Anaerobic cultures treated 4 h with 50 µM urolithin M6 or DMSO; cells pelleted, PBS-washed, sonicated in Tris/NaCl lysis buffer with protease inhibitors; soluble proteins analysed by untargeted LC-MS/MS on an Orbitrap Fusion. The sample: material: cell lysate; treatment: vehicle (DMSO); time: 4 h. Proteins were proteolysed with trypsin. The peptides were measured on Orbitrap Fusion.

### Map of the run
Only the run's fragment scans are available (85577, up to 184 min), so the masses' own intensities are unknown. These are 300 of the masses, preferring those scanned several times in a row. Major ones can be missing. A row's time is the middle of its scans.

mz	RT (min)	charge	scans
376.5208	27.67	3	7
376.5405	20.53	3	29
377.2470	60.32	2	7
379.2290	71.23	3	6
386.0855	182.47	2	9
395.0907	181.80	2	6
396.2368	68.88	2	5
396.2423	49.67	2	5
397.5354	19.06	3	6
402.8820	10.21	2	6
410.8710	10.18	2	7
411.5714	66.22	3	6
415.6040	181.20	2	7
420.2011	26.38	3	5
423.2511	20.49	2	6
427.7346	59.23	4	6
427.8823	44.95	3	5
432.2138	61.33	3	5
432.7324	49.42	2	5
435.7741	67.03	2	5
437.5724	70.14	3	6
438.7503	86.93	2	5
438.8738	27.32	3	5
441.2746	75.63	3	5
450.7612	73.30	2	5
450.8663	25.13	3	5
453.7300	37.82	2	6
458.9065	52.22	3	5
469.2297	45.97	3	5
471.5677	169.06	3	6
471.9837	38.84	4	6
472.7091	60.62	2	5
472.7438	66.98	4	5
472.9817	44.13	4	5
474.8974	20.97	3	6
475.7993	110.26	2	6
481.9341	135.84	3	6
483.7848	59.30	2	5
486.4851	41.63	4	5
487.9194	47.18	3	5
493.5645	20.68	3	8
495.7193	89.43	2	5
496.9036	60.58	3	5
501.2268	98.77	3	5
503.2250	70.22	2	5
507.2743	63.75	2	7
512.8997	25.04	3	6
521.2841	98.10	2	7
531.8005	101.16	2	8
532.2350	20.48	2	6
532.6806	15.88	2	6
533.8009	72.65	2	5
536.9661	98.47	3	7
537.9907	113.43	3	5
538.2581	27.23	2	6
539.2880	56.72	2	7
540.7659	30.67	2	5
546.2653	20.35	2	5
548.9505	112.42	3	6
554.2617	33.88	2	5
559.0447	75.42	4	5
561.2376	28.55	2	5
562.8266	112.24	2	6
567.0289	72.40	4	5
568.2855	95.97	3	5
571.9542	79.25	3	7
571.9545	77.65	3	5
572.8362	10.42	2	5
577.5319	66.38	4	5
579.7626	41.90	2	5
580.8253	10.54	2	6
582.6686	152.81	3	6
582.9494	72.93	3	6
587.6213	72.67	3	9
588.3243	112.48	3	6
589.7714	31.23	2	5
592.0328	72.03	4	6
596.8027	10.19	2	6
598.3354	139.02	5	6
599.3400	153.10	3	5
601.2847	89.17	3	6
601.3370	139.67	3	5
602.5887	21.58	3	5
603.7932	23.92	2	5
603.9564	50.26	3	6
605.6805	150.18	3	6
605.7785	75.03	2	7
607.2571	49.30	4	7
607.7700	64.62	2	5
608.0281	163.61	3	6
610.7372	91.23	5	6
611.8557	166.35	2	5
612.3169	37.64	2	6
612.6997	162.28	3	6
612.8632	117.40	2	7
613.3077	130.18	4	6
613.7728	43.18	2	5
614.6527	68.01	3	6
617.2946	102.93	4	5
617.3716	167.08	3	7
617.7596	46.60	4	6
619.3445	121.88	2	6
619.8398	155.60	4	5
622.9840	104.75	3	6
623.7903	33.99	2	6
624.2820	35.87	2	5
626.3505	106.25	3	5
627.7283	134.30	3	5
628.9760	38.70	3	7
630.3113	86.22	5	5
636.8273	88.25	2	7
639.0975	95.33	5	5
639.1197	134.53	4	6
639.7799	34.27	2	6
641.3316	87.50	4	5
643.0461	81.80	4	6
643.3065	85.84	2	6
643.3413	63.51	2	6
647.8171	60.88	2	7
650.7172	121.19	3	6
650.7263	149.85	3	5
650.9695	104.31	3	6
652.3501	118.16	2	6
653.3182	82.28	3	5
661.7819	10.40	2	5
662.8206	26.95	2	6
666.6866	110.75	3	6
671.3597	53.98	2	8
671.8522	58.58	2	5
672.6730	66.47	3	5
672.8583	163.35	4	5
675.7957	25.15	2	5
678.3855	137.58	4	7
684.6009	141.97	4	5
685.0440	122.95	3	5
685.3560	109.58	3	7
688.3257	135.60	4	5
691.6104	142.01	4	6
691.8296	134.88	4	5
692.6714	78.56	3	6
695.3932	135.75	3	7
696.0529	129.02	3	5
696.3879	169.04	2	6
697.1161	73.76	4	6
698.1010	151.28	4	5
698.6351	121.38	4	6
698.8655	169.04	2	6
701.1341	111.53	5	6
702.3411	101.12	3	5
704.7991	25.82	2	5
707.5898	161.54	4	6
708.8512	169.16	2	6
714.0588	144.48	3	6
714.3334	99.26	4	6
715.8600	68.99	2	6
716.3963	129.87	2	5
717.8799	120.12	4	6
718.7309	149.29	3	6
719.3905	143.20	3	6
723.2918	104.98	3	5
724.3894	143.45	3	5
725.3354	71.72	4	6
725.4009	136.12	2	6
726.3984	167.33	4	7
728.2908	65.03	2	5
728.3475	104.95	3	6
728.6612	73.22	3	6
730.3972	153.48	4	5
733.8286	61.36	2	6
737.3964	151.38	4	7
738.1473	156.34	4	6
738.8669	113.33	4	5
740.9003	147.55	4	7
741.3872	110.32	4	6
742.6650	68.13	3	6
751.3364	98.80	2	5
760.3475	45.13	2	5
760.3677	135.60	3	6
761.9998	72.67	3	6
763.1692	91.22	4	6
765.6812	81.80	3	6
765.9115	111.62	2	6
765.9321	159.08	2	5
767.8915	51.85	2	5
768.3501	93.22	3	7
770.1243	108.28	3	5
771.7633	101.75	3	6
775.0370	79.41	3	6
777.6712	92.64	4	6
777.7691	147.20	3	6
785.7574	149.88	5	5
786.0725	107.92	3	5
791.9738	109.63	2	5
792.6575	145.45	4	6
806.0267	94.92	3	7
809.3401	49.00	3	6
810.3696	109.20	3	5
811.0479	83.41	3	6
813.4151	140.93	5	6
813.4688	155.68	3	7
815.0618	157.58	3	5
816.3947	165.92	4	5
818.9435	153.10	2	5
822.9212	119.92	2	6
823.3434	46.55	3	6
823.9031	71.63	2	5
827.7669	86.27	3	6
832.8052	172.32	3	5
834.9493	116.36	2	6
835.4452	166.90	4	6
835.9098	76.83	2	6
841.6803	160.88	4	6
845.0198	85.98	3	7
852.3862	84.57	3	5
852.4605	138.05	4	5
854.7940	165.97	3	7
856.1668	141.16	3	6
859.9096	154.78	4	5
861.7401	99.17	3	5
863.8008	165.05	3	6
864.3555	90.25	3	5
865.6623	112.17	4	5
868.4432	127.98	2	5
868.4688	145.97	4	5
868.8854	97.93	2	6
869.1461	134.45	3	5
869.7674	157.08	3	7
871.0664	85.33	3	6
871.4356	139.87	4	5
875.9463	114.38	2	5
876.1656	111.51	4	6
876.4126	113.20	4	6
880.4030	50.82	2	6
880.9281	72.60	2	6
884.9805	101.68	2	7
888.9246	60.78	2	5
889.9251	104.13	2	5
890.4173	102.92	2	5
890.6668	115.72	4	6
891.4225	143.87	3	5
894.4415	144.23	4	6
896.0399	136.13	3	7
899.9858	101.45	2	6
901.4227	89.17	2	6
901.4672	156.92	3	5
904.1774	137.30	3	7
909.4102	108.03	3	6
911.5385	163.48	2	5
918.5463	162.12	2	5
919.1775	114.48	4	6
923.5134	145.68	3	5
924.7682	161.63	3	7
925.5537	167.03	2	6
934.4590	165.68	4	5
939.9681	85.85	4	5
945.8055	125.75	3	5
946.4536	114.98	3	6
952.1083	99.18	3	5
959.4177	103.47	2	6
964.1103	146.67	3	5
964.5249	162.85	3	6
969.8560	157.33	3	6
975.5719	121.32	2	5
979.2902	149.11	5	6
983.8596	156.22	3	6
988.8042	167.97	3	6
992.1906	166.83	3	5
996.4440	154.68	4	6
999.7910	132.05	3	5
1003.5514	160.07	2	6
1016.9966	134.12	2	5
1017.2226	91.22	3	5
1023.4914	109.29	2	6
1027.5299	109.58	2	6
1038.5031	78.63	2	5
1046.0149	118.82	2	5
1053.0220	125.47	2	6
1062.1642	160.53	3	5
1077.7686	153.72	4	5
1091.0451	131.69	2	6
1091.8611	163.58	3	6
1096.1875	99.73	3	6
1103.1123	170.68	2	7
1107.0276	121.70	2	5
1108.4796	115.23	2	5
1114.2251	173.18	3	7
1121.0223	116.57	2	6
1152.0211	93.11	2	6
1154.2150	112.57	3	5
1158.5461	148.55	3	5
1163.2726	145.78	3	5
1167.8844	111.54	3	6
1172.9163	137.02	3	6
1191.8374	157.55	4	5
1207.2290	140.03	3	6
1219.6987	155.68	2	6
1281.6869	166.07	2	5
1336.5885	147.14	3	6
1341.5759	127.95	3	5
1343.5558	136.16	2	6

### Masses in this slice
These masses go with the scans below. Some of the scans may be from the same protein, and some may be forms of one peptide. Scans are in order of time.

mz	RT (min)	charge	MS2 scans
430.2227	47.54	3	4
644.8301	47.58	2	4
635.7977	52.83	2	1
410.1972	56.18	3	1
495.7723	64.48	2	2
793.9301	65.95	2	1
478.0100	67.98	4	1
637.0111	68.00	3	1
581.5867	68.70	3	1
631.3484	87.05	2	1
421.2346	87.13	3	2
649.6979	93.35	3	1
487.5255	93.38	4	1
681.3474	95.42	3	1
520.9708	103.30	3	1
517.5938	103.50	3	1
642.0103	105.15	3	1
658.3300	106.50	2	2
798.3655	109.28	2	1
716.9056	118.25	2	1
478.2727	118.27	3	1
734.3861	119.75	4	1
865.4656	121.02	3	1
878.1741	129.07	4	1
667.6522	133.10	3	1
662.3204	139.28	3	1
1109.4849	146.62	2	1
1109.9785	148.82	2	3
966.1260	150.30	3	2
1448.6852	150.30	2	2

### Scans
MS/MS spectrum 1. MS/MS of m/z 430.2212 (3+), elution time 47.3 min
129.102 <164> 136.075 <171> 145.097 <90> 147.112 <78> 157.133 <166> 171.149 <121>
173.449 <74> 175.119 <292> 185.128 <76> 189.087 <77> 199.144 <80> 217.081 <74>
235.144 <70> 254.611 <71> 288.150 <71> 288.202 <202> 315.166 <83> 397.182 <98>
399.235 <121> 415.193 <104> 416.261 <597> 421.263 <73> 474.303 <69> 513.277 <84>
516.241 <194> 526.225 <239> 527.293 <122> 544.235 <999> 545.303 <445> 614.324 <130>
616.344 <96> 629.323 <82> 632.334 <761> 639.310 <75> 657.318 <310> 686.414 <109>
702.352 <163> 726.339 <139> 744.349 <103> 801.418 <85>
Matched peaks: 175.119 (y1+), 288.202 (y2+), 416.261 (y3+), 545.303 (y4+), 632.334 (y5+), 415.193 (b3+), 544.235 (b4+), 657.318 (b5+), 744.349 (b6+), 399.235 (y3-NH3+), 527.293 (y4-H2O+), 614.324 (y5-H2O+), 397.182 (b3-H2O+), 526.225 (b4-H2O+), 639.310 (b5-H2O+), 726.339 (b6-H2O+), 516.241 (a4+), 629.323 (a5+), 189.087 (internal SE-CO), 217.081 (internal SE)
Candidates, best first:
1. EREELSEQIR (prob. 0.99)
From: Formate acetyltransferase (pflB, A0AA41K558, Enterocloster citroniae)

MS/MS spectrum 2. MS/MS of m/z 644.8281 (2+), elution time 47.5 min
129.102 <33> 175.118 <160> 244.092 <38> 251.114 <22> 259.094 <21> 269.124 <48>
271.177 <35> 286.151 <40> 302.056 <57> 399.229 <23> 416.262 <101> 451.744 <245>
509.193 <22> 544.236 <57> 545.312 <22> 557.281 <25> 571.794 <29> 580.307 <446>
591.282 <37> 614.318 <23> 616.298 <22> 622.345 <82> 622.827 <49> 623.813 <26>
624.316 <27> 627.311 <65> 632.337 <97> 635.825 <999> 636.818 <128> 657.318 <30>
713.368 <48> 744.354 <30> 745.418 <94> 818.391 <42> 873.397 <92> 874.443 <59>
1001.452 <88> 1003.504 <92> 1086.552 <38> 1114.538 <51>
The same neutral mass as scan 1, at another charge and at about the same time. Shared peaks include that scan's b4+, b5+, b6+, y1+, y3+ and y5+.
Matched peaks: 175.118 (y1+), 416.262 (y3+), 632.337 (y5+), 745.418 (y6+), 1003.504 (y8+), 580.307 (y9++), 286.151 (b2+), 544.236 (b4+), 657.318 (b5+), 744.354 (b6+), 873.397 (b7+), 1001.452 (b8+), 1114.538 (b9+), 271.177 (y2-NH3+), 571.794 (y9-NH3++), 269.124 (b2-NH3+), 635.825 (p-H2O++), 259.094 (internal EE)
Candidates, best first:
1. EREELSEQIR (prob. 0.99)
From: Formate acetyltransferase (pflB, A0AA41K558, Enterocloster citroniae)

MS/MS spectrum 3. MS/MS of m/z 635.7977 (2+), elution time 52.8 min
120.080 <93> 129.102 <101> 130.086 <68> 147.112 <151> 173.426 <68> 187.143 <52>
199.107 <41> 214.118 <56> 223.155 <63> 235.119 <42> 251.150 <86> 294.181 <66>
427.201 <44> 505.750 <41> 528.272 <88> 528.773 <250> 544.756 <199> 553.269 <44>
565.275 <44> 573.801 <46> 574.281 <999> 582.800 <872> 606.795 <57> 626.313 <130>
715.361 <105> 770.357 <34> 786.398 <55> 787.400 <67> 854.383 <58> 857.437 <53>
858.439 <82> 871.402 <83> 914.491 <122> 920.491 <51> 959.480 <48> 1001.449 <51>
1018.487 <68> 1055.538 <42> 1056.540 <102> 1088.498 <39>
Matched peaks: 147.112 (y1+), 294.181 (y2+), 129.102 (y1-H2O+), 130.086 (y1-NH3+), 120.080 (imm F)
Candidates, best first:
1. [+42.0106]-M[+15.9949]RTEWNTFK (prob. 0.55)
2. another sequence or form (prob. 0.45)
From: Formate acetyltransferase (pflB, A0AA41K558, Enterocloster citroniae), if the peptide is right

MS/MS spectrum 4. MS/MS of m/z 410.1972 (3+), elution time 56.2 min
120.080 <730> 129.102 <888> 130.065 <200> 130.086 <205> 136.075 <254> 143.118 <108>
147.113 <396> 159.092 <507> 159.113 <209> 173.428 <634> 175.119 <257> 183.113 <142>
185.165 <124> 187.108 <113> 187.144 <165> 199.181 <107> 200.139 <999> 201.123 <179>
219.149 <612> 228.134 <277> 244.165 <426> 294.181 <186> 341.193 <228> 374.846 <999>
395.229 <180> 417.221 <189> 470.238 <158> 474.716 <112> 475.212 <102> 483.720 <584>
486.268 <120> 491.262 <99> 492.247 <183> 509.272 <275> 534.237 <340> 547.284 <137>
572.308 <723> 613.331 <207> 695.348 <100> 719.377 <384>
Matched peaks: 147.113 (y1+), 294.181 (y2+), 395.229 (y3+), 509.272 (y4+), 695.348 (y5+), 534.237 (b4+), 129.102 (y1-H2O+), 130.086 (y1-NH3+), 491.262 (y4-H2O+), 492.247 (y4-NH3+), 341.193 (b3-CH4SO+), 470.238 (b4-CH4SO+), 120.080 (imm F), 159.092 (imm W)
Candidates, best first:
1. M[+15.9949]RTEWNTFK (prob. 0.95)
From: Formate acetyltransferase (pflB, A0AA41K558, Enterocloster citroniae)

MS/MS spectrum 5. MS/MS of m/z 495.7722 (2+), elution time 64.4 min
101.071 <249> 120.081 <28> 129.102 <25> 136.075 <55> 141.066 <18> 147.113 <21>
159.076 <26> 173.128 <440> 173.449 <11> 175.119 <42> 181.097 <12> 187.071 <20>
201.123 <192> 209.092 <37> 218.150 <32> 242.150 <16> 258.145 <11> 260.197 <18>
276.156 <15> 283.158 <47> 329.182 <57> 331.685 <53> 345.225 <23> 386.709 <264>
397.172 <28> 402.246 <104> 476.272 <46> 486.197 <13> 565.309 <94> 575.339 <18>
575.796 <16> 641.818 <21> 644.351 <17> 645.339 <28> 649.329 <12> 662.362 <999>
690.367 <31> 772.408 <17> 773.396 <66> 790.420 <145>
Matched peaks: 175.119 (y1+), 345.225 (y3+), 402.246 (y4+), 565.309 (y5+), 283.158 (y5++), 662.362 (y6+), 331.685 (y6++), 790.420 (y7+), 201.123 (b2+), 329.182 (b3+), 645.339 (y6-NH3+), 773.396 (y7-NH3+), 173.128 (a2+), 242.150 (internal LQ), 101.071 (imm Q), 136.075 (imm Y)
Candidates, best first:
1. SLQPYGGIR (prob. 0.99)
From: Formate acetyltransferase (pflB, A0AA41K558, Enterocloster citroniae)

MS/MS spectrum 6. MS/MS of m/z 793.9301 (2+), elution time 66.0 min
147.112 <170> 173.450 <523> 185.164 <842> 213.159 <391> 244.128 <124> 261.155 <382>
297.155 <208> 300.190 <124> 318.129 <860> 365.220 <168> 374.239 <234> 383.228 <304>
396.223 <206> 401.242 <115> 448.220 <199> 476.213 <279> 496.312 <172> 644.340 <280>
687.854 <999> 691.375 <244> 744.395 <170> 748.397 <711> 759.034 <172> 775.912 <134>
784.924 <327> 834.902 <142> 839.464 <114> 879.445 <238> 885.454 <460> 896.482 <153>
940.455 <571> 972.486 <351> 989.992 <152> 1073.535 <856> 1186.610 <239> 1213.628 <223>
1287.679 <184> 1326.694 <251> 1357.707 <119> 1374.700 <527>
Matched peaks: 147.112 (y1+), 261.155 (y2+), 374.239 (y3+), 691.375 (y6+), 748.397 (y7+), 885.454 (y8+), 972.486 (y9+), 1073.535 (y10+), 1186.610 (y11+), 1287.679 (y12+), 644.340 (y12++), 1374.700 (y13+), 687.854 (y13++), 744.395 (y14++), 213.159 (b2+), 300.190 (b3+), 401.242 (b4+), 839.464 (b8+), 896.482 (b9+), 1213.628 (b12+), 1326.694 (b13+), 244.128 (y2-NH3+), 383.228 (b4-H2O+), 496.312 (b5-H2O+), 185.164 (a2+), 784.924 (p-H2O++), 448.220 (internal GYLN)
Candidates, best first:
1. VISTITSHGPGYLNK (prob. 0.99)
From: Formate acetyltransferase (pflB, A0AA41K558, Enterocloster citroniae)

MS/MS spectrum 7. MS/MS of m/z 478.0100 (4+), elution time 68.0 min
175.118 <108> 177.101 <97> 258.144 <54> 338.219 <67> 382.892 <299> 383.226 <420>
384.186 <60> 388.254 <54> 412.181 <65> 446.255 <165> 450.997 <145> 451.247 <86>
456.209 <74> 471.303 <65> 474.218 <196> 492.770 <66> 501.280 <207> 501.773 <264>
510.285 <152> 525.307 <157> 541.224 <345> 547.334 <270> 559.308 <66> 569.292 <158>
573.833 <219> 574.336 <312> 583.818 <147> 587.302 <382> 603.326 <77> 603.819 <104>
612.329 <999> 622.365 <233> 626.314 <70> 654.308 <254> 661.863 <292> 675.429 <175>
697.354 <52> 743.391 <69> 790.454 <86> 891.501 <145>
Matched peaks: 175.118 (y1+), 547.334 (y4+), 675.429 (y5+), 338.219 (y5++), 790.454 (y6+), 891.501 (y7+), 446.255 (y7++), 510.285 (y8++), 583.818 (y9++), 612.329 (y10++), 661.863 (y11++), 474.218 (b4+), 587.302 (b5+), 743.391 (b7+), 501.280 (y8-H2O++), 501.773 (y8-NH3++), 603.326 (y10-H2O++), 603.819 (y10-NH3++), 456.209 (b4-H2O+), 569.292 (b5-H2O+), 559.308 (a5+), 258.144 (internal KE)
Candidates, best first:
1. DKETIVGFQTDKPFKR (prob. 0.99)
From: Formate acetyltransferase (pflB, A0AA41K558, Enterocloster citroniae)

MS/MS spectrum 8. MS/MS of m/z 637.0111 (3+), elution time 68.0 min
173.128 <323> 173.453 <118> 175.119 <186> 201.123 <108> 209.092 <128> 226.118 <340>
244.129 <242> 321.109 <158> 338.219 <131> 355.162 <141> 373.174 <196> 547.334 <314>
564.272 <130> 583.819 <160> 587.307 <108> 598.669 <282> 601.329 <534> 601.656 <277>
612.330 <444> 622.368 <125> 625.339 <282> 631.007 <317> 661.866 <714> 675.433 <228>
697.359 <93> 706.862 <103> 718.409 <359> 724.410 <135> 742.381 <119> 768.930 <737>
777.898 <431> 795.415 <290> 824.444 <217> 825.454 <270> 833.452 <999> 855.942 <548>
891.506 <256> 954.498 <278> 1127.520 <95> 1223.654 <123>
Same neutral mass as scan 7, in a different charge state and at about the same time. Recurring here: that scan's y1+, y4+, y5+, y5++, y7+, y9++, y10++ and y11++.
Matched peaks: 175.119 (y1+), 547.334 (y4+), 675.433 (y5+), 338.219 (y5++), 891.506 (y7+), 583.819 (y9++), 1223.654 (y10+), 612.330 (y10++), 661.866 (y11++), 718.409 (y12++), 768.930 (y13++), 833.452 (y14++), 598.669 (y15+++), 244.129 (b2+), 373.174 (b3+), 587.307 (b5+), 824.444 (y14-H2O++), 226.118 (b2-H2O+), 355.162 (b3-H2O+), 631.007 (p-H2O+++)
Candidates, best first:
1. DKETIVGFQTDKPFKR (prob. 0.99)
From: Formate acetyltransferase (pflB, A0AA41K558, Enterocloster citroniae)

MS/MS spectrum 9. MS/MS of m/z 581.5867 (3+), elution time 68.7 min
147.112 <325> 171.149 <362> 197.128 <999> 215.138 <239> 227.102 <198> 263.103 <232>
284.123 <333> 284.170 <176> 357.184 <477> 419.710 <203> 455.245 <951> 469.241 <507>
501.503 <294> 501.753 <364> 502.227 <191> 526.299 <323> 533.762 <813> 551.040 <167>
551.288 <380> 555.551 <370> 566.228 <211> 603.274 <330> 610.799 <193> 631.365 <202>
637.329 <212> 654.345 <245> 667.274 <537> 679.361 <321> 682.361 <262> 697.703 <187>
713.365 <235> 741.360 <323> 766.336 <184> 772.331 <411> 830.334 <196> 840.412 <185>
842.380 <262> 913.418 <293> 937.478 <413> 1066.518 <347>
Matched peaks: 566.228 (y4+), 667.274 (y5+), 830.334 (y6+), 842.380 (b8+), 913.418 (b9+), 502.227 (y4-CH4SO+), 603.274 (y5-CH4SO+), 766.336 (y6-CH4SO+)
Candidates, best first:
1. THNAGVFDAYTDEM[+15.9949]R (prob. 0.80)
2. another sequence or form (prob. 0.20)
From: Formate acetyltransferase (pflB, A0AA41K558, Enterocloster citroniae), if the peptide is right

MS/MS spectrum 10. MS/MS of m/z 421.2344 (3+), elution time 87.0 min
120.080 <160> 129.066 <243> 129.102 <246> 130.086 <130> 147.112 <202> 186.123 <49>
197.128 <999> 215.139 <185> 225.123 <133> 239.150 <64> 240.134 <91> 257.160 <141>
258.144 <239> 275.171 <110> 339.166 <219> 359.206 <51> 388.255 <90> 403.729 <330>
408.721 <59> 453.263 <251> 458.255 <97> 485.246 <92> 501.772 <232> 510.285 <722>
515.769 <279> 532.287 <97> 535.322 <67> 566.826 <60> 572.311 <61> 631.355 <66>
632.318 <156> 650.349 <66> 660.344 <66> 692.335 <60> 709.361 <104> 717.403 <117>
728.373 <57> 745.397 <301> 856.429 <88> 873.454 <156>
Matched peaks: 147.112 (y1+), 275.171 (y2+), 388.255 (y3+), 535.322 (y4+), 650.349 (y5+), 403.729 (y6++), 453.263 (y7++), 510.285 (y8++), 566.826 (y9++), 129.102 (y1-H2O+), 130.086 (y1-NH3+), 257.160 (y2-H2O+), 258.144 (y2-NH3+), 501.772 (y8-NH3++), 225.123 (b2-H2O+), 339.166 (b3-H2O+), 709.361 (b6-H2O+), 856.429 (b7-H2O+), 215.139 (a2+), 485.246 (internal NVRD), 532.287 (internal RDFI), 120.080 (imm F)
Candidates, best first:
1. EINVRDFIQK (prob. 0.99)
From: Formate acetyltransferase (pflB, A0AA41K558, Enterocloster citroniae)

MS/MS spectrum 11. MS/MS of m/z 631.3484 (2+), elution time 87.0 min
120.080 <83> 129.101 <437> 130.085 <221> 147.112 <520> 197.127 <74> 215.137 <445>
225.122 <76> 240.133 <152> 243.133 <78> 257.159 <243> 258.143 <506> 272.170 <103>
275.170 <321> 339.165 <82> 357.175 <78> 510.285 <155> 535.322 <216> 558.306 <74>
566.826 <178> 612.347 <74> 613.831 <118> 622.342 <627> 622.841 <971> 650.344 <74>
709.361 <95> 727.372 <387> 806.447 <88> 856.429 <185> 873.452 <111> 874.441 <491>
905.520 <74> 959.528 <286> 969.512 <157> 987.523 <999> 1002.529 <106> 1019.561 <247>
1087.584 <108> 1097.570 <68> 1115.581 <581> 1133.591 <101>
Same neutral mass as scan 10, in a different charge state and at about the same time. Recurring here: scan 10's y1+, y2+, y4+, y5+, y8++ and y9++.
Matched peaks: 147.112 (y1+), 275.170 (y2+), 535.322 (y4+), 650.344 (y5+), 806.447 (y6+), 905.520 (y7+), 1019.561 (y8+), 510.285 (y8++), 566.826 (y9++), 243.133 (b2+), 357.175 (b3+), 612.347 (b5+), 727.372 (b6+), 874.441 (b7+), 987.523 (b8+), 1115.581 (b9+), 129.101 (y1-H2O+), 130.085 (y1-NH3+), 257.159 (y2-H2O+), 258.143 (y2-NH3+), 1002.529 (y8-NH3+), 225.122 (b2-H2O+), 339.165 (b3-H2O+), 709.361 (b6-H2O+), 856.429 (b7-H2O+), 969.512 (b8-H2O+), 1097.570 (b9-H2O+), 215.137 (a2+), 959.528 (a8+), 1087.584 (a9+), 622.342 (p-H2O++), 622.841 (p-NH3++), 120.080 (imm F)
Candidates, best first:
1. EINVRDFIQK (prob. 0.99)
From: Formate acetyltransferase (pflB, A0AA41K558, Enterocloster citroniae)

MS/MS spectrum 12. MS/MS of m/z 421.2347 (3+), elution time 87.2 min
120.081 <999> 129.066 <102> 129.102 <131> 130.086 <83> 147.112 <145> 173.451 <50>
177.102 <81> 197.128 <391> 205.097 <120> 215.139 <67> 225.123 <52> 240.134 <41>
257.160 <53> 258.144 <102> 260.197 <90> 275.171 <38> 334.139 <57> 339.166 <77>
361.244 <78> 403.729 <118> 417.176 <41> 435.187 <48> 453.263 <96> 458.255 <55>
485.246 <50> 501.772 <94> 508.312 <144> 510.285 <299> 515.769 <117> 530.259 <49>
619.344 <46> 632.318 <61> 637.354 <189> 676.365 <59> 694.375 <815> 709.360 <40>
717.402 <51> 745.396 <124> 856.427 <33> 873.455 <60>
Same neutral mass as scan 11, in a different charge state and at about the same time. Shared peaks include scan 11's y1+, y2+ and y8++.
Matched peaks: 147.112 (y1+), 275.171 (y2+), 403.729 (y6++), 453.263 (y7++), 510.285 (y8++), 129.102 (y1-H2O+), 130.086 (y1-NH3+), 257.160 (y2-H2O+), 258.144 (y2-NH3+), 501.772 (y8-NH3++), 225.123 (b2-H2O+), 339.166 (b3-H2O+), 709.360 (b6-H2O+), 856.427 (b7-H2O+), 215.139 (a2+), 485.246 (internal NVRD), 120.081 (imm F)
Candidates, best first:
1. EINVRDFIQK (prob. 0.99)
From: Formate acetyltransferase (pflB, A0AA41K558, Enterocloster citroniae)
Looks chimeric with: FGEFTLK/2 at m/z 421.23, with 205.097 (b2+), 260.197 (y2+), 334.139 (b3+), 361.244 (y3+), 508.312 (y4+), 637.354 (y5+), 694.375 (y6+)

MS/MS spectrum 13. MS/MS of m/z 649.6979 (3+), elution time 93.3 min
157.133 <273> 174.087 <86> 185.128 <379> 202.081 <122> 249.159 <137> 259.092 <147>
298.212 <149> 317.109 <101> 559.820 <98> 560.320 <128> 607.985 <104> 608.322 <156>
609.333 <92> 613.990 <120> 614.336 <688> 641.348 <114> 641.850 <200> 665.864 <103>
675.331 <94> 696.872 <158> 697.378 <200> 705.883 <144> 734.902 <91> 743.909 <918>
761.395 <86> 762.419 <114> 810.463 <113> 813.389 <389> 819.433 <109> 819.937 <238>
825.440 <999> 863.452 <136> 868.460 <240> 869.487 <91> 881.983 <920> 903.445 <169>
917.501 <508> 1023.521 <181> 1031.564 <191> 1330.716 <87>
Matched peaks: 1031.564 (y8+), 1330.716 (y11+), 665.864 (y11++), 743.909 (y13++), 825.440 (y14++), 881.983 (y15++), 917.501 (y16++), 185.128 (b2+), 298.212 (b3+), 734.902 (y13-H2O++), 157.133 (a2+), 259.092 (internal EE)
Candidates, best first:
1. IALYGVDALIQEKKEEK (prob. 0.90)
From: Formate acetyltransferase (pflB, A0AA41K558, Enterocloster citroniae)

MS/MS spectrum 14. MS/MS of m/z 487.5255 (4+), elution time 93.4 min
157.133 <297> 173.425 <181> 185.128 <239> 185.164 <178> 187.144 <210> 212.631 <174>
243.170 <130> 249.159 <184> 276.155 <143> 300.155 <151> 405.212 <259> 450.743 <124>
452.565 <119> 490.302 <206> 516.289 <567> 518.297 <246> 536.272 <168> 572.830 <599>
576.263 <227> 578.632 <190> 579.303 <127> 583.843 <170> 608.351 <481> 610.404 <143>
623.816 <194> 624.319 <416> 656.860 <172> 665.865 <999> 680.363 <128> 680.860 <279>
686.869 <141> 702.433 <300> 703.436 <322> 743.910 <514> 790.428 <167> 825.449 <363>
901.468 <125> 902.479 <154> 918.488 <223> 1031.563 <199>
The same neutral mass as scan 13, at another charge and at about the same time. The peaks in common include that scan's b2+, y8+, y11++, y13++ and y14++.
Matched peaks: 276.155 (y2+), 790.428 (y6+), 918.488 (y7+), 1031.563 (y8+), 516.289 (y8++), 572.830 (y9++), 608.351 (y10++), 665.865 (y11++), 743.910 (y13++), 825.449 (y14++), 185.128 (b2+), 518.297 (b5+), 901.468 (y7-NH3+), 450.743 (y7-H2O++), 656.860 (y11-H2O++), 157.133 (a2+), 490.302 (a5+), 300.155 (internal DAL), 405.212 (internal ALYG)
Candidates, best first:
1. IALYGVDALIQEKKEEK (prob. 0.99)
From: Formate acetyltransferase (pflB, A0AA41K558, Enterocloster citroniae)

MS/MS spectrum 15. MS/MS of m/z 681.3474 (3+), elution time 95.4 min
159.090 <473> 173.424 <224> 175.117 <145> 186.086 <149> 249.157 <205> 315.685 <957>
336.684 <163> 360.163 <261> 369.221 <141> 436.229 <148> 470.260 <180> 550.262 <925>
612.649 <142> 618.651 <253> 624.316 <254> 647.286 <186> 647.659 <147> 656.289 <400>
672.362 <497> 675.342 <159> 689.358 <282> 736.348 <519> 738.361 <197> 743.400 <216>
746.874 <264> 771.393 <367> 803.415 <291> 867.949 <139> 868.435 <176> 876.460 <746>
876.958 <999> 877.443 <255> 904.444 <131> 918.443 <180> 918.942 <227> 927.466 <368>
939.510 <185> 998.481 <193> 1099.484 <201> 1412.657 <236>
Matched peaks: 175.117 (y1+), 315.685 (y5++), 689.358 (y11++), 746.874 (y12++), 803.415 (y13++), 876.958 (y14++), 927.466 (y15++), 618.651 (y15+++), 647.659 (y16+++), 1412.657 (b12+), 738.361 (y12-NH3++), 867.949 (y14-H2O++), 868.435 (y14-NH3++), 675.342 (p-H2O+++)
Candidates, best first:
1. TSTFLDIYAERDLREGR (prob. 0.45)
2. TSTFIDIYAERDLREGR (prob. 0.45)
I/L variants: identical fragment masses.
From: Formate acetyltransferase (pflB, A0AA41K558, Enterocloster citroniae)

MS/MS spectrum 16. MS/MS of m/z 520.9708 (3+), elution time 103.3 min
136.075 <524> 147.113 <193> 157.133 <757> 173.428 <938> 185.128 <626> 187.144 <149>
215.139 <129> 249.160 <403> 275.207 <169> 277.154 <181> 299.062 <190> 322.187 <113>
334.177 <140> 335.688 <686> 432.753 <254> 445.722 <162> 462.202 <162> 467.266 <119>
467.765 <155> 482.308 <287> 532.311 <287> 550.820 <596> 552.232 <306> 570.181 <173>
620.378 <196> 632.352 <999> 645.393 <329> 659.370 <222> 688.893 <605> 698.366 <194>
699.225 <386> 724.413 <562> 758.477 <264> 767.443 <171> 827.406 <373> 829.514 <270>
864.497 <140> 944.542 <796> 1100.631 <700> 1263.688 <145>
Compared with scan 13, the neutral mass is about 386.18 Da lighter. Recurring here: scan 13's b2+. Moved by the same mass, divided by the ion's charge: scan 13's y8+ to 645.393 (y5+ here), y11+ to 944.542 (y8+ here), y13++ to 550.820 (y10++ here), y14++ to 632.352 (y11++ here), y15++ to 688.893 (y12++ here).
Matched peaks: 147.113 (y1+), 275.207 (y2+), 532.311 (y4+), 645.393 (y5+), 758.477 (y6+), 829.514 (y7+), 944.542 (y8+), 1100.631 (y10+), 550.820 (y10++), 1263.688 (y11+), 632.352 (y11++), 688.893 (y12++), 724.413 (y13++), 185.128 (b2+), 157.133 (a2+), 249.160 (internal LY-CO), 277.154 (internal LY), 334.177 (internal LYG), 136.075 (imm Y)
Candidates, best first:
1. IALYGVDALIQEKK (prob. 0.99)
From: Formate acetyltransferase (pflB, A0AA41K558, Enterocloster citroniae)

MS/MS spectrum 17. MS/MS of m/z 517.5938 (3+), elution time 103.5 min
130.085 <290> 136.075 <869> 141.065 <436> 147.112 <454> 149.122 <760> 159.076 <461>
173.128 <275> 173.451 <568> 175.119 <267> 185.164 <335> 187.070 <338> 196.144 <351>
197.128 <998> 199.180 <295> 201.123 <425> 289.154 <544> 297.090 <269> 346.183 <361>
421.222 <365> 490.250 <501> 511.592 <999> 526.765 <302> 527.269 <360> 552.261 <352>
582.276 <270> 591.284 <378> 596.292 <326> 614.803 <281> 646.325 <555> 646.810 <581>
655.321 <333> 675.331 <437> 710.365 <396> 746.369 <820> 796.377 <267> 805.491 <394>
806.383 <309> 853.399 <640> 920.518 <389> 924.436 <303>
Matched peaks: 147.112 (y1+), 346.183 (y5++), 806.383 (y6+), 526.765 (y8++), 591.284 (y9++), 655.321 (y10++), 646.325 (b5+), 130.085 (y1-NH3+), 582.276 (y9-H2O++), 646.810 (y10-NH3++), 511.592 (p-H2O+++), 527.269 (y8++ M+1)
Candidates, best first:
1. QIQEFVDHFIM[+15.9949]K (prob. 0.99)
From: a variant or close relative of Formate acetyltransferase (pflB, A0AA41K558, Enterocloster citroniae)

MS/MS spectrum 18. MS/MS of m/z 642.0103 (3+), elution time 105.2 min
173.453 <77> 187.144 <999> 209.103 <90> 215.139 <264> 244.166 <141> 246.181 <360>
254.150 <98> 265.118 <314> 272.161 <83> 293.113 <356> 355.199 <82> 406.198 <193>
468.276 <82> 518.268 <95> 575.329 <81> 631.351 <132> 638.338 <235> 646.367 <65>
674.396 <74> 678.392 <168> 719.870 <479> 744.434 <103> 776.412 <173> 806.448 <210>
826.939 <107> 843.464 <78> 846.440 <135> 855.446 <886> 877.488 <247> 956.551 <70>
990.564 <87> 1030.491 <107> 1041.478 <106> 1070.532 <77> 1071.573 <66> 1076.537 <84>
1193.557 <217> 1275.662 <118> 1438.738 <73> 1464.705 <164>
Matched peaks: 246.181 (y2+), 843.464 (y8+), 956.551 (y9+), 1071.573 (y10+), 1275.662 (y12+), 638.338 (y12++), 1438.738 (y13+), 719.870 (y13++), 776.412 (y14++), 826.939 (y15++), 855.446 (y16++), 215.139 (b2+), 272.161 (b3+), 846.440 (y16-H2O++), 254.150 (b3-H2O+), 355.199 (b4-H2O+), 187.144 (a2+), 244.166 (a3+)
Candidates, best first:
1. TLGTIYGFDISRPAADVK (prob. 0.99)
From: Formate acetyltransferase (pflB, A0AA41K558, Enterocloster citroniae)

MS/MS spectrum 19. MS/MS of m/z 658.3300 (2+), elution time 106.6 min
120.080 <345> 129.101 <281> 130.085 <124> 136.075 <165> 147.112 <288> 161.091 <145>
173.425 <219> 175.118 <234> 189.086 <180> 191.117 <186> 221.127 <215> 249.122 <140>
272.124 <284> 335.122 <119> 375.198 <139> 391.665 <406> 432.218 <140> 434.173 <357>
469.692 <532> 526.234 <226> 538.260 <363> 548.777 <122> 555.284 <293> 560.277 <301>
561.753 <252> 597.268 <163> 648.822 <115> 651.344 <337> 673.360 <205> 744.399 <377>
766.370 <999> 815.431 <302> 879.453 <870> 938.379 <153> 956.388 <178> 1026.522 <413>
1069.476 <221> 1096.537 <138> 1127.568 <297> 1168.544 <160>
Matched peaks: 175.118 (y1+), 375.198 (y3+), 538.260 (y4+), 651.344 (y5+), 766.370 (y6+), 879.453 (y7+), 1026.522 (y8+), 1127.568 (y9+), 189.086 (b2+), 555.284 (y9-H2O++), 272.124 (b3-H2O+), 161.091 (a2+), 221.127 (internal TF-CO), 249.122 (internal TF), 120.080 (imm F), 136.075 (imm Y)
Candidates, best first:
1. TSTFLDIYAER (prob. 0.50)
2. TSTFIDIYAER (prob. 0.50)
I/L variants: identical fragment masses.
From: Formate acetyltransferase (pflB, A0AA41K558, Enterocloster citroniae)

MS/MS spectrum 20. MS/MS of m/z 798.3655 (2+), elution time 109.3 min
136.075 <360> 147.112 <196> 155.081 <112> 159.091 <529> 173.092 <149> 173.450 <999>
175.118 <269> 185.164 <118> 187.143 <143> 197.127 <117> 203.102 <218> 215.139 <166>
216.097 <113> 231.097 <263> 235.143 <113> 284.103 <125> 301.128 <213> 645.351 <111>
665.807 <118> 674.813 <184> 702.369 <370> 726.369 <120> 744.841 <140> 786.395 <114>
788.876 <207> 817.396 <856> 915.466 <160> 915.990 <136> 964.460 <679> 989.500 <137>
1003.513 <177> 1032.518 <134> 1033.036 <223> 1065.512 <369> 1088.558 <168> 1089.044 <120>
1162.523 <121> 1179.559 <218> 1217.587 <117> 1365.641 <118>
Matched peaks: 175.118 (y1+), 645.351 (y5+), 702.369 (y6+), 817.396 (y7+), 964.460 (y8+), 1065.512 (y9+), 1179.559 (y10+), 1365.641 (y11+), 231.097 (b2+), 1162.523 (y10-NH3+), 674.813 (y11-NH3++), 203.102 (a2+), 216.097 (internal NT), 301.128 (internal WN), 159.091 (imm W)
Candidates, best first:
1. TEWNTFN[+0.9840]GGVWQR (prob. 0.99)
From: a variant or close relative of Formate acetyltransferase (pflB, A0AA41K558, Enterocloster citroniae)

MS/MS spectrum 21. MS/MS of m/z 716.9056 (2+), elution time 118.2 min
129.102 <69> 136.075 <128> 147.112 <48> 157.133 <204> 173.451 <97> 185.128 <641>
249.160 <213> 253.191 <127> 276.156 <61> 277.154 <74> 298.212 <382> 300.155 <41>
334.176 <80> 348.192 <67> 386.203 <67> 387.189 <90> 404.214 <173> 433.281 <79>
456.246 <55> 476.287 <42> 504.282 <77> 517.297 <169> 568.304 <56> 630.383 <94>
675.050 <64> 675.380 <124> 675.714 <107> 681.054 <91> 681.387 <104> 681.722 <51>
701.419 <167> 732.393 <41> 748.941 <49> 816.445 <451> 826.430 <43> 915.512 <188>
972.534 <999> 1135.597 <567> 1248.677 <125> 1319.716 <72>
Against scan 16, the neutral mass is about 128.09 Da lighter. The peaks in common include that scan's b2+ and y1+. Shifted by that mass: scan 16's y4+ to 404.214 (y3+ here), y5+ to 517.297 (y4+ here), y6+ to 630.383 (y5+ here), y7+ to 701.419 (y6+ here), y8+ to 816.445 (y7+ here).
Matched peaks: 147.112 (y1+), 276.156 (y2+), 404.214 (y3+), 517.297 (y4+), 630.383 (y5+), 701.419 (y6+), 816.445 (y7+), 915.512 (y8+), 972.534 (y9+), 1135.597 (y10+), 568.304 (y10++), 1248.677 (y11+), 1319.716 (y12+), 185.128 (b2+), 298.212 (b3+), 732.393 (b7+), 129.102 (y1-H2O+), 386.203 (y3-H2O+), 387.189 (y3-NH3+), 157.133 (a2+), 249.160 (internal LY-CO), 277.154 (internal LY), 300.155 (internal DAL), 334.176 (internal LYG), 348.192 (internal ALY), 136.075 (imm Y)
Candidates, best first:
1. IALYGVDALIQEK (prob. 0.99)
From: Formate acetyltransferase (pflB, A0AA41K558, Enterocloster citroniae)

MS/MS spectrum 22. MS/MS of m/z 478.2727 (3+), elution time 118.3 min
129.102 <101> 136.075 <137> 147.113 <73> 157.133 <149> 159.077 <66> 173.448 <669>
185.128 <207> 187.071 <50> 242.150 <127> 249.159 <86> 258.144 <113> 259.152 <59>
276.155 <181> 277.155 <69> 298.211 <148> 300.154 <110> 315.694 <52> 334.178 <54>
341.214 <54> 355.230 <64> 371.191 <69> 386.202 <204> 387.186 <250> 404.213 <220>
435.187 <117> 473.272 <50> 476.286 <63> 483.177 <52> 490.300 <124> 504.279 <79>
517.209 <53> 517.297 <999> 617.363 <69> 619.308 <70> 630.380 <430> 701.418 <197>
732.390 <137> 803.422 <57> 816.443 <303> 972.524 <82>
The same neutral mass as scan 21, in a different charge state and at about the same time. Recurring here: that scan's y1+, y2+, y3+, y4+, y5+, y6+, y7+ and y9+.
Matched peaks: 147.113 (y1+), 276.155 (y2+), 404.213 (y3+), 517.297 (y4+), 259.152 (y4++), 630.380 (y5+), 315.694 (y5++), 701.418 (y6+), 816.443 (y7+), 972.524 (y9+), 185.128 (b2+), 298.211 (b3+), 617.363 (b6+), 732.390 (b7+), 803.422 (b8+), 129.102 (y1-H2O+), 258.144 (y2-H2O+), 386.202 (y3-H2O+), 387.186 (y3-NH3+), 157.133 (a2+), 159.077 (internal DA-CO), 187.071 (internal DA), 242.150 (internal IQ), 249.159 (internal LY-CO), 277.155 (internal LY), 300.154 (internal DAL), 334.178 (internal LYG), 355.230 (internal LIQ), 371.191 (internal IQE), 435.187 (internal YGVD), 136.075 (imm Y)
Candidates, best first:
1. IALYGVDALIQEK (prob. 0.99)
From: Formate acetyltransferase (pflB, A0AA41K558, Enterocloster citroniae)

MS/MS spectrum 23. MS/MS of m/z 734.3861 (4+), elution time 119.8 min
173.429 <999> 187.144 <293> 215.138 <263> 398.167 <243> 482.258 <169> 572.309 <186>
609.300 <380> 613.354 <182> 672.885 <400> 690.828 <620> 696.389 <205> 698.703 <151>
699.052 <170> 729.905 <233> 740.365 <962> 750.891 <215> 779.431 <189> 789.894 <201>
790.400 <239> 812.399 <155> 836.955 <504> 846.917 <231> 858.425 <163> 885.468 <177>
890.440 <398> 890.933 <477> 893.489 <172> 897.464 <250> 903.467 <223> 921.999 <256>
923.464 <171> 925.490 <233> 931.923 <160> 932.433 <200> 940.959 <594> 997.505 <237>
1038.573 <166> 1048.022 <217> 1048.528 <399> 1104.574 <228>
Matched peaks: 572.309 (y5+), 609.300 (y12++), 690.828 (y13++), 740.365 (y14++), 789.894 (y15++), 846.917 (y16++), 890.440 (y17++), 940.959 (y18++), 997.505 (y19++), 1048.022 (y20++), 1104.574 (y21++), 932.433 (y18-NH3++), 613.354 (internal PTTSIL), 790.400 (y15++ M+1), 1048.528 (y20++ M+1)
Candidates, best first:
1. GGIPTTSILTITSNVVYGQNTGSTPDGRK (prob. 0.90)
From: a variant or close relative of Formate acetyltransferase (pflB, A0AA41K558, Enterocloster citroniae)

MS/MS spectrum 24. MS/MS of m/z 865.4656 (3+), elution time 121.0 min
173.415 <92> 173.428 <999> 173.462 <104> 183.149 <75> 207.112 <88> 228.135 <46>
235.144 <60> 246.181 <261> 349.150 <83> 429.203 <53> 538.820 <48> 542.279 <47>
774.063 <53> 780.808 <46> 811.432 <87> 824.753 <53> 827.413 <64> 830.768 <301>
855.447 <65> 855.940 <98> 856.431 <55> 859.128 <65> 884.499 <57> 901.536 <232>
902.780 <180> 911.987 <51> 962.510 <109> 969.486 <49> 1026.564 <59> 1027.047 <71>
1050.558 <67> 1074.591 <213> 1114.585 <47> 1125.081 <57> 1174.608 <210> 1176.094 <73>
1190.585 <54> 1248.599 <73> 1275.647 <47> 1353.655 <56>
Matched peaks: 246.181 (y2+), 1275.647 (y12+), 855.447 (y16++), 911.987 (y17++), 962.510 (y18++), 1026.564 (y19++), 429.203 (b4+), 542.279 (b5+), 884.499 (b8+), 1174.608 (b22++), 1074.591 (y20-NH3++), 859.128 (p-H2O+++)
Candidates, best first:
1. ALEDLKTLGTIYGFDISRPAADVK via the M+1 peak (prob. 0.90)
From: Formate acetyltransferase (pflB, A0AA41K558, Enterocloster citroniae)

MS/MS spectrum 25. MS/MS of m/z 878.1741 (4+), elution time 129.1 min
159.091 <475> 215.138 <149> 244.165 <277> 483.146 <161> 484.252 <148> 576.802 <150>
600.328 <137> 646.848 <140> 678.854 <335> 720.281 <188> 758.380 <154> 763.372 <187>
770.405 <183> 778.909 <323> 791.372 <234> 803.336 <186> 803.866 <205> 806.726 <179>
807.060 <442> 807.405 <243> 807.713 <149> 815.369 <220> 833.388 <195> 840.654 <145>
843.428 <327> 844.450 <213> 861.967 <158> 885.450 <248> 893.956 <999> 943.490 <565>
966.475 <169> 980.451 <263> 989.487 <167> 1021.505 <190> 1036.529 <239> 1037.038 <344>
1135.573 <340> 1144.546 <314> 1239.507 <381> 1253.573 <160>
Matched peaks: 844.450 (y7+), 678.854 (y13++), 778.909 (y15++), 843.428 (y16++), 893.956 (y17++), 943.490 (y18++), 1036.529 (y19++), 1135.573 (y21++), 720.281 (b6+), 1239.507 (b11+), 770.405 (y6-NH3+), 885.450 (y17-NH3++), 484.252 (internal PTWV), 159.091 (imm W), 1037.038 (y19++ M+1)
Candidates, best first:
1. TPEYNDLFSGDPTWVTESIGGIGIDGRHM[+15.9949]VTK via the M+1 peak (prob. 0.90)
From: Formate acetyltransferase (pflB, A0AA41K558, Enterocloster citroniae)

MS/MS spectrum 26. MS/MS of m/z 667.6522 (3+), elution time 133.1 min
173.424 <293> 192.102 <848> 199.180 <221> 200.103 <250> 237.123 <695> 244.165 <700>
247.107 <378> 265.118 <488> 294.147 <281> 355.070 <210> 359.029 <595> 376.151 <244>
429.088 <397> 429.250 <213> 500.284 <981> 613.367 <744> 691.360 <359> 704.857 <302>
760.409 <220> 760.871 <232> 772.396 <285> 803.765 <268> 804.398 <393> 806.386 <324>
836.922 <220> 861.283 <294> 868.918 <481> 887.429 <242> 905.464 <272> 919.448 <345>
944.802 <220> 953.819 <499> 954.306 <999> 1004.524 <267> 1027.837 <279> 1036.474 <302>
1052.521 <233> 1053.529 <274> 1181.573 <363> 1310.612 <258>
Matched peaks: 294.147 (y2+), 691.360 (y5+), 806.386 (y6+), 905.464 (y7+), 1052.521 (y8+), 1181.573 (y9+), 704.857 (y11++), 804.398 (y13++), 868.918 (y14++), 919.448 (y15++), 265.118 (b2+), 1310.612 (b11+), 887.429 (y7-H2O+), 772.396 (y13-CH4SO++), 836.922 (y14-CH4SO++), 247.107 (b2-H2O+), 376.151 (b3-H2O+), 237.123 (a2+), 1053.529 (y8+ M+1)
Candidates, best first:
1. YTEAQVQEFVDHFIM[+15.9949]K (prob. 0.99)
From: Formate acetyltransferase (pflB, A0AA41K558, Enterocloster citroniae)

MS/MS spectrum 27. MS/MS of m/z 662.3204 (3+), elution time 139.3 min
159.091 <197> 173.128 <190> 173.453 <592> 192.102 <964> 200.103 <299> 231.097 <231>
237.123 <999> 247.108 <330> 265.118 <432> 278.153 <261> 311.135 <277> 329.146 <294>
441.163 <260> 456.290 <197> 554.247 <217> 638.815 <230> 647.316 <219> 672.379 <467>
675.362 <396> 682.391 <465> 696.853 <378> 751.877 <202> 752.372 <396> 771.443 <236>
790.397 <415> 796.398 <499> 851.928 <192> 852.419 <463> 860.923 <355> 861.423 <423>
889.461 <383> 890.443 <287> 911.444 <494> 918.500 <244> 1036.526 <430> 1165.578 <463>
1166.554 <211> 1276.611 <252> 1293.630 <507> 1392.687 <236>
Compared with scan 26, the neutral mass is about 16.00 Da lighter. Recurring here: scan 26's b2+. Shifted by that mass: scan 26's y2+ to 278.153, y5+ to 675.362, y6+ to 790.397, y7+ to 889.461, y8+ to 1036.526.
Matched peaks: 278.153 (y2+), 675.362 (y5+), 790.397 (y6+), 889.461 (y7+), 1036.526 (y8+), 1165.578 (y9+), 1293.630 (y10+), 647.316 (y10++), 1392.687 (y11+), 696.853 (y11++), 796.398 (y13++), 860.923 (y14++), 911.444 (y15++), 265.118 (b2+), 1276.611 (y10-NH3+), 751.877 (y12-H2O++), 752.372 (y12-NH3++), 852.419 (y14-NH3++), 247.108 (b2-H2O+), 237.123 (a2+), 200.103 (internal AQ), 231.097 (internal TE), 311.135 (internal EAQ-H2O), 329.146 (internal EAQ), 861.423 (y14++ M+1)
Candidates, best first:
1. YTEAQVQEFVDHFIMK (prob. 0.99)
From: Formate acetyltransferase (pflB, A0AA41K558, Enterocloster citroniae)

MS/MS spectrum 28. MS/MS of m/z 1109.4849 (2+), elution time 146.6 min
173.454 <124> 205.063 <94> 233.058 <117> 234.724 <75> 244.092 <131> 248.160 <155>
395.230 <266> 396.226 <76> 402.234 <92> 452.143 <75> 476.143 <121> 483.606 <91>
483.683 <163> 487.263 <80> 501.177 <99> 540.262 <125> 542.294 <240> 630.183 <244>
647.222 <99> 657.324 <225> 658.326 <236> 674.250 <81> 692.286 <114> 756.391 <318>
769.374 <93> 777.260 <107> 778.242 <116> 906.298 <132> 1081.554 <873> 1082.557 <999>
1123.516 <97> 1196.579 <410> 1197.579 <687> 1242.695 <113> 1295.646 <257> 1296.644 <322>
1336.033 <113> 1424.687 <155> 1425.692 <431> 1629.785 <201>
Matched peaks: 248.160 (y2+), 395.230 (y3+), 542.294 (y4+), 657.324 (y5+), 756.391 (y6+), 1081.554 (y9+), 1196.579 (y10+), 1295.646 (y11+), 1424.687 (y12+), 233.058 (b2+), 476.143 (b4+), 630.183 (b6-NH3+), 906.298 (b8-NH3+), 205.063 (a2+), 244.092 (internal QD), 540.262 (internal PEVVD), 1082.557 (y9+ M+1), 1296.644 (y11+ M+1)
Candidates, best first:
1. AC[+58.0055]QDNGFEVDPEVVDFFTK (prob. 0.90)
From: Formate acetyltransferase (pflB, A0AA41K558, Enterocloster citroniae)

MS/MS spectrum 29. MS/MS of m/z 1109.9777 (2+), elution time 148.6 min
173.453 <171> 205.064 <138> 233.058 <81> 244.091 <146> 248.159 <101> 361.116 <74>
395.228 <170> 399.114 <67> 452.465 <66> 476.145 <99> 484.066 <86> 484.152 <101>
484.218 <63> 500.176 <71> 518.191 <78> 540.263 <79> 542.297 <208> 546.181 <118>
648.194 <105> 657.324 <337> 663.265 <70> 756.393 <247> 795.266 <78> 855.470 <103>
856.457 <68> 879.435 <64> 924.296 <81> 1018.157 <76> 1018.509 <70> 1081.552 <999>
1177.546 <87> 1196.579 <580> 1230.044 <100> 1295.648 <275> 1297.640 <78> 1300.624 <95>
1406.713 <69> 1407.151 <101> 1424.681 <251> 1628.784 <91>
Compared with scan 28, the neutral mass is about 0.99 Da heavier. Shared peaks include that scan's y3+, y4+, y5+, y6+, y9+, y10+, y11+ and y12+.
Matched peaks: 248.159 (y2+), 395.228 (y3+), 542.297 (y4+), 657.324 (y5+), 756.393 (y6+), 855.470 (y7+), 1081.552 (y9+), 1196.579 (y10+), 1295.648 (y11+), 1424.681 (y12+), 1628.784 (y14+), 233.058 (b2+), 361.116 (b3+), 476.145 (b4+), 648.194 (b6+), 795.266 (b7+), 924.296 (b8+), 205.064 (a2+), 244.091 (internal QD), 540.263 (internal PEVVD)
Candidates, best first:
1. AC[+58.0055]QDN[+0.9840]GFEVDPEVVDFFTK (prob. 0.90)
From: Formate acetyltransferase (pflB, A0AA41K558, Enterocloster citroniae)

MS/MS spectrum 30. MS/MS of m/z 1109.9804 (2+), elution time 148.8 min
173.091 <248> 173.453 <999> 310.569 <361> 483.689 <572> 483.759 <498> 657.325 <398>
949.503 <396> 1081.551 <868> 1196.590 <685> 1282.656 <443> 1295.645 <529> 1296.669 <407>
The same precursor as scan 29 and at about the same time. Shared peaks include scan 29's y5+, y9+, y10+ and y11+.
Matched peaks: 657.325 (y5+), 1081.551 (y9+), 1196.590 (y10+), 1295.645 (y11+)
Candidates, best first:
1. AC[+58.0055]QDN[+0.9840]GFEVDPEVVDFFTK (prob. 0.55)
2. another sequence or form (prob. 0.45)
From: Formate acetyltransferase (pflB, A0AA41K558, Enterocloster citroniae), if the peptide is right

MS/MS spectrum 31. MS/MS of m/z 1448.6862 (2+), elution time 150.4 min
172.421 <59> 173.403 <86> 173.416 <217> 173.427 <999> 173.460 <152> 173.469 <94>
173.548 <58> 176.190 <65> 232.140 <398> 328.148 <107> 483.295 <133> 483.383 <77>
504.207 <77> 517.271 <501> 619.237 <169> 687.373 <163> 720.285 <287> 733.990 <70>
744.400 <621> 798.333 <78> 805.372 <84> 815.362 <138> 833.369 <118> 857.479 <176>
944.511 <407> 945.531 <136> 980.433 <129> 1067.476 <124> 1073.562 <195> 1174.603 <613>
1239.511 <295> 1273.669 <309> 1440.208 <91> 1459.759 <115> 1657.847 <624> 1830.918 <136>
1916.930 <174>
Matched peaks: 232.140 (y2+), 517.271 (y5+), 687.373 (y7+), 744.400 (y8+), 857.479 (y9+), 944.511 (y10+), 1073.562 (y11+), 1174.603 (y12+), 1273.669 (y13+), 1459.759 (y14+), 1657.847 (y16+), 1916.930 (y19+), 328.148 (b3+), 720.285 (b6+), 833.369 (b7+), 980.433 (b8+), 1067.476 (b9+), 1239.511 (b11+), 815.362 (b7-H2O+), 805.372 (a7+), 504.207 (internal PEYN), 619.237 (internal PEYND)
Candidates, best first:
1. TPEYNDLFSGDPTWVTESIGGIGIDGR (prob. 0.99)
From: Formate acetyltransferase (pflB, A0AA41K558, Enterocloster citroniae)

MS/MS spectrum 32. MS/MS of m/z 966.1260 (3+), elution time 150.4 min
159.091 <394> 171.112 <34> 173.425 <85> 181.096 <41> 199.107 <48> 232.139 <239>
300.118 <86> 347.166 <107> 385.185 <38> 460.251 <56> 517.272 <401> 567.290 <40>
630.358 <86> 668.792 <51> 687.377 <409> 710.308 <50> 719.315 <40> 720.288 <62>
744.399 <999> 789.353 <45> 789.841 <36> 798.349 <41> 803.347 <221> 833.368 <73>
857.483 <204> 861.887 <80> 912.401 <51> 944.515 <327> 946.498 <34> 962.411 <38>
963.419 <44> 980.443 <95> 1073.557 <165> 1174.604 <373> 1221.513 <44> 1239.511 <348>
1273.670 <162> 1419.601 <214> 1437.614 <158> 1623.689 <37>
The same neutral mass as scan 31, in a different charge state and at about the same time. The peaks in common include that scan's y5+, y7+, y8+, y9+, y10+, y11+, y12+ and y13+.
Matched peaks: 232.139 (y2+), 347.166 (y3+), 460.251 (y4+), 517.272 (y5+), 630.358 (y6+), 687.377 (y7+), 744.399 (y8+), 857.483 (y9+), 944.515 (y10+), 1073.557 (y11+), 1174.604 (y12+), 1273.670 (y13+), 199.107 (b2+), 720.288 (b6+), 833.368 (b7+), 980.443 (b8+), 1239.511 (b11+), 1437.614 (b13+), 1623.689 (b14+), 181.096 (b2-H2O+), 963.419 (b8-NH3+), 1221.513 (b11-H2O+), 1419.601 (b13-H2O+), 171.112 (a2+), 385.185 (internal PTW), 159.091 (imm W)
Candidates, best first:
1. TPEYNDLFSGDPTWVTESIGGIGIDGR (prob. 0.98)
From: Formate acetyltransferase (pflB, A0AA41K558, Enterocloster citroniae)

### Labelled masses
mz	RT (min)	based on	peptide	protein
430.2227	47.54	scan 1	EREELSEQIR	pflB
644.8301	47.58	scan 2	EREELSEQIR	pflB
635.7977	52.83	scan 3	[+42.0106]-M[+15.9949]RTEWNTFK (uncertain)	pflB, if the peptide is right
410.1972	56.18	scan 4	M[+15.9949]RTEWNTFK	pflB
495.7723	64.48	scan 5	SLQPYGGIR	pflB
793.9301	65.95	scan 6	VISTITSHGPGYLNK	pflB
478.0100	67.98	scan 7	DKETIVGFQTDKPFKR	pflB
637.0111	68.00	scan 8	DKETIVGFQTDKPFKR	pflB
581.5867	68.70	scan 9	THNAGVFDAYTDEM[+15.9949]R (uncertain)	pflB, if the peptide is right
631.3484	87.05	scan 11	EINVRDFIQK	pflB
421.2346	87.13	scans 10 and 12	EINVRDFIQK	pflB
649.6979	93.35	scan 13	IALYGVDALIQEKKEEK	pflB
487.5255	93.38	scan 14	IALYGVDALIQEKKEEK	pflB
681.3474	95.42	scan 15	TSTFLDIYAERDLREGR (I or L uncertain)	pflB
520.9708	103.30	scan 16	IALYGVDALIQEKK	pflB
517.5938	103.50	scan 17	QIQEFVDHFIM[+15.9949]K	a variant or close relative of pflB
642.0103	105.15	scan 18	TLGTIYGFDISRPAADVK	pflB
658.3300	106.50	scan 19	TSTFLDIYAER (I or L uncertain)	pflB
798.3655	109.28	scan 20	TEWNTFN[+0.9840]GGVWQR	a variant or close relative of pflB
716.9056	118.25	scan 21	IALYGVDALIQEK	pflB
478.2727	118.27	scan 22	IALYGVDALIQEK	pflB
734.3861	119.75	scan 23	GGIPTTSILTITSNVVYGQNTGSTPDGRK	a variant or close relative of pflB
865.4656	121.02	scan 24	ALEDLKTLGTIYGFDISRPAADVK via the M+1 peak	pflB
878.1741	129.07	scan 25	TPEYNDLFSGDPTWVTESIGGIGIDGRHM[+15.9949]VTK via the M+1 peak	pflB
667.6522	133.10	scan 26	YTEAQVQEFVDHFIM[+15.9949]K	pflB
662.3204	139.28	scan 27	YTEAQVQEFVDHFIMK	pflB
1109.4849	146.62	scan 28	AC[+58.0055]QDNGFEVDPEVVDFFTK	pflB
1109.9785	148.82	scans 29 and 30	AC[+58.0055]QDN[+0.9840]GFEVDPEVVDFFTK	pflB
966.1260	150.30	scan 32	TPEYNDLFSGDPTWVTESIGGIGIDGR	pflB
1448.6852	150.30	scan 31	TPEYNDLFSGDPTWVTESIGGIGIDGR	pflB

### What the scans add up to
- Scans 1, 2, 4, 5, 6, 7, 8, 10, 11, 12, 13, 14, 15, 16, 17, 18, 19, 20, 21, 22, 23, 24, 25, 26, 27, 28, 29, 31 and 32: 20 peptides of Formate acetyltransferase (pflB, A0AA41K558, Enterocloster citroniae) or of its close relatives. Scans 3, 9 and 30 may belong here too.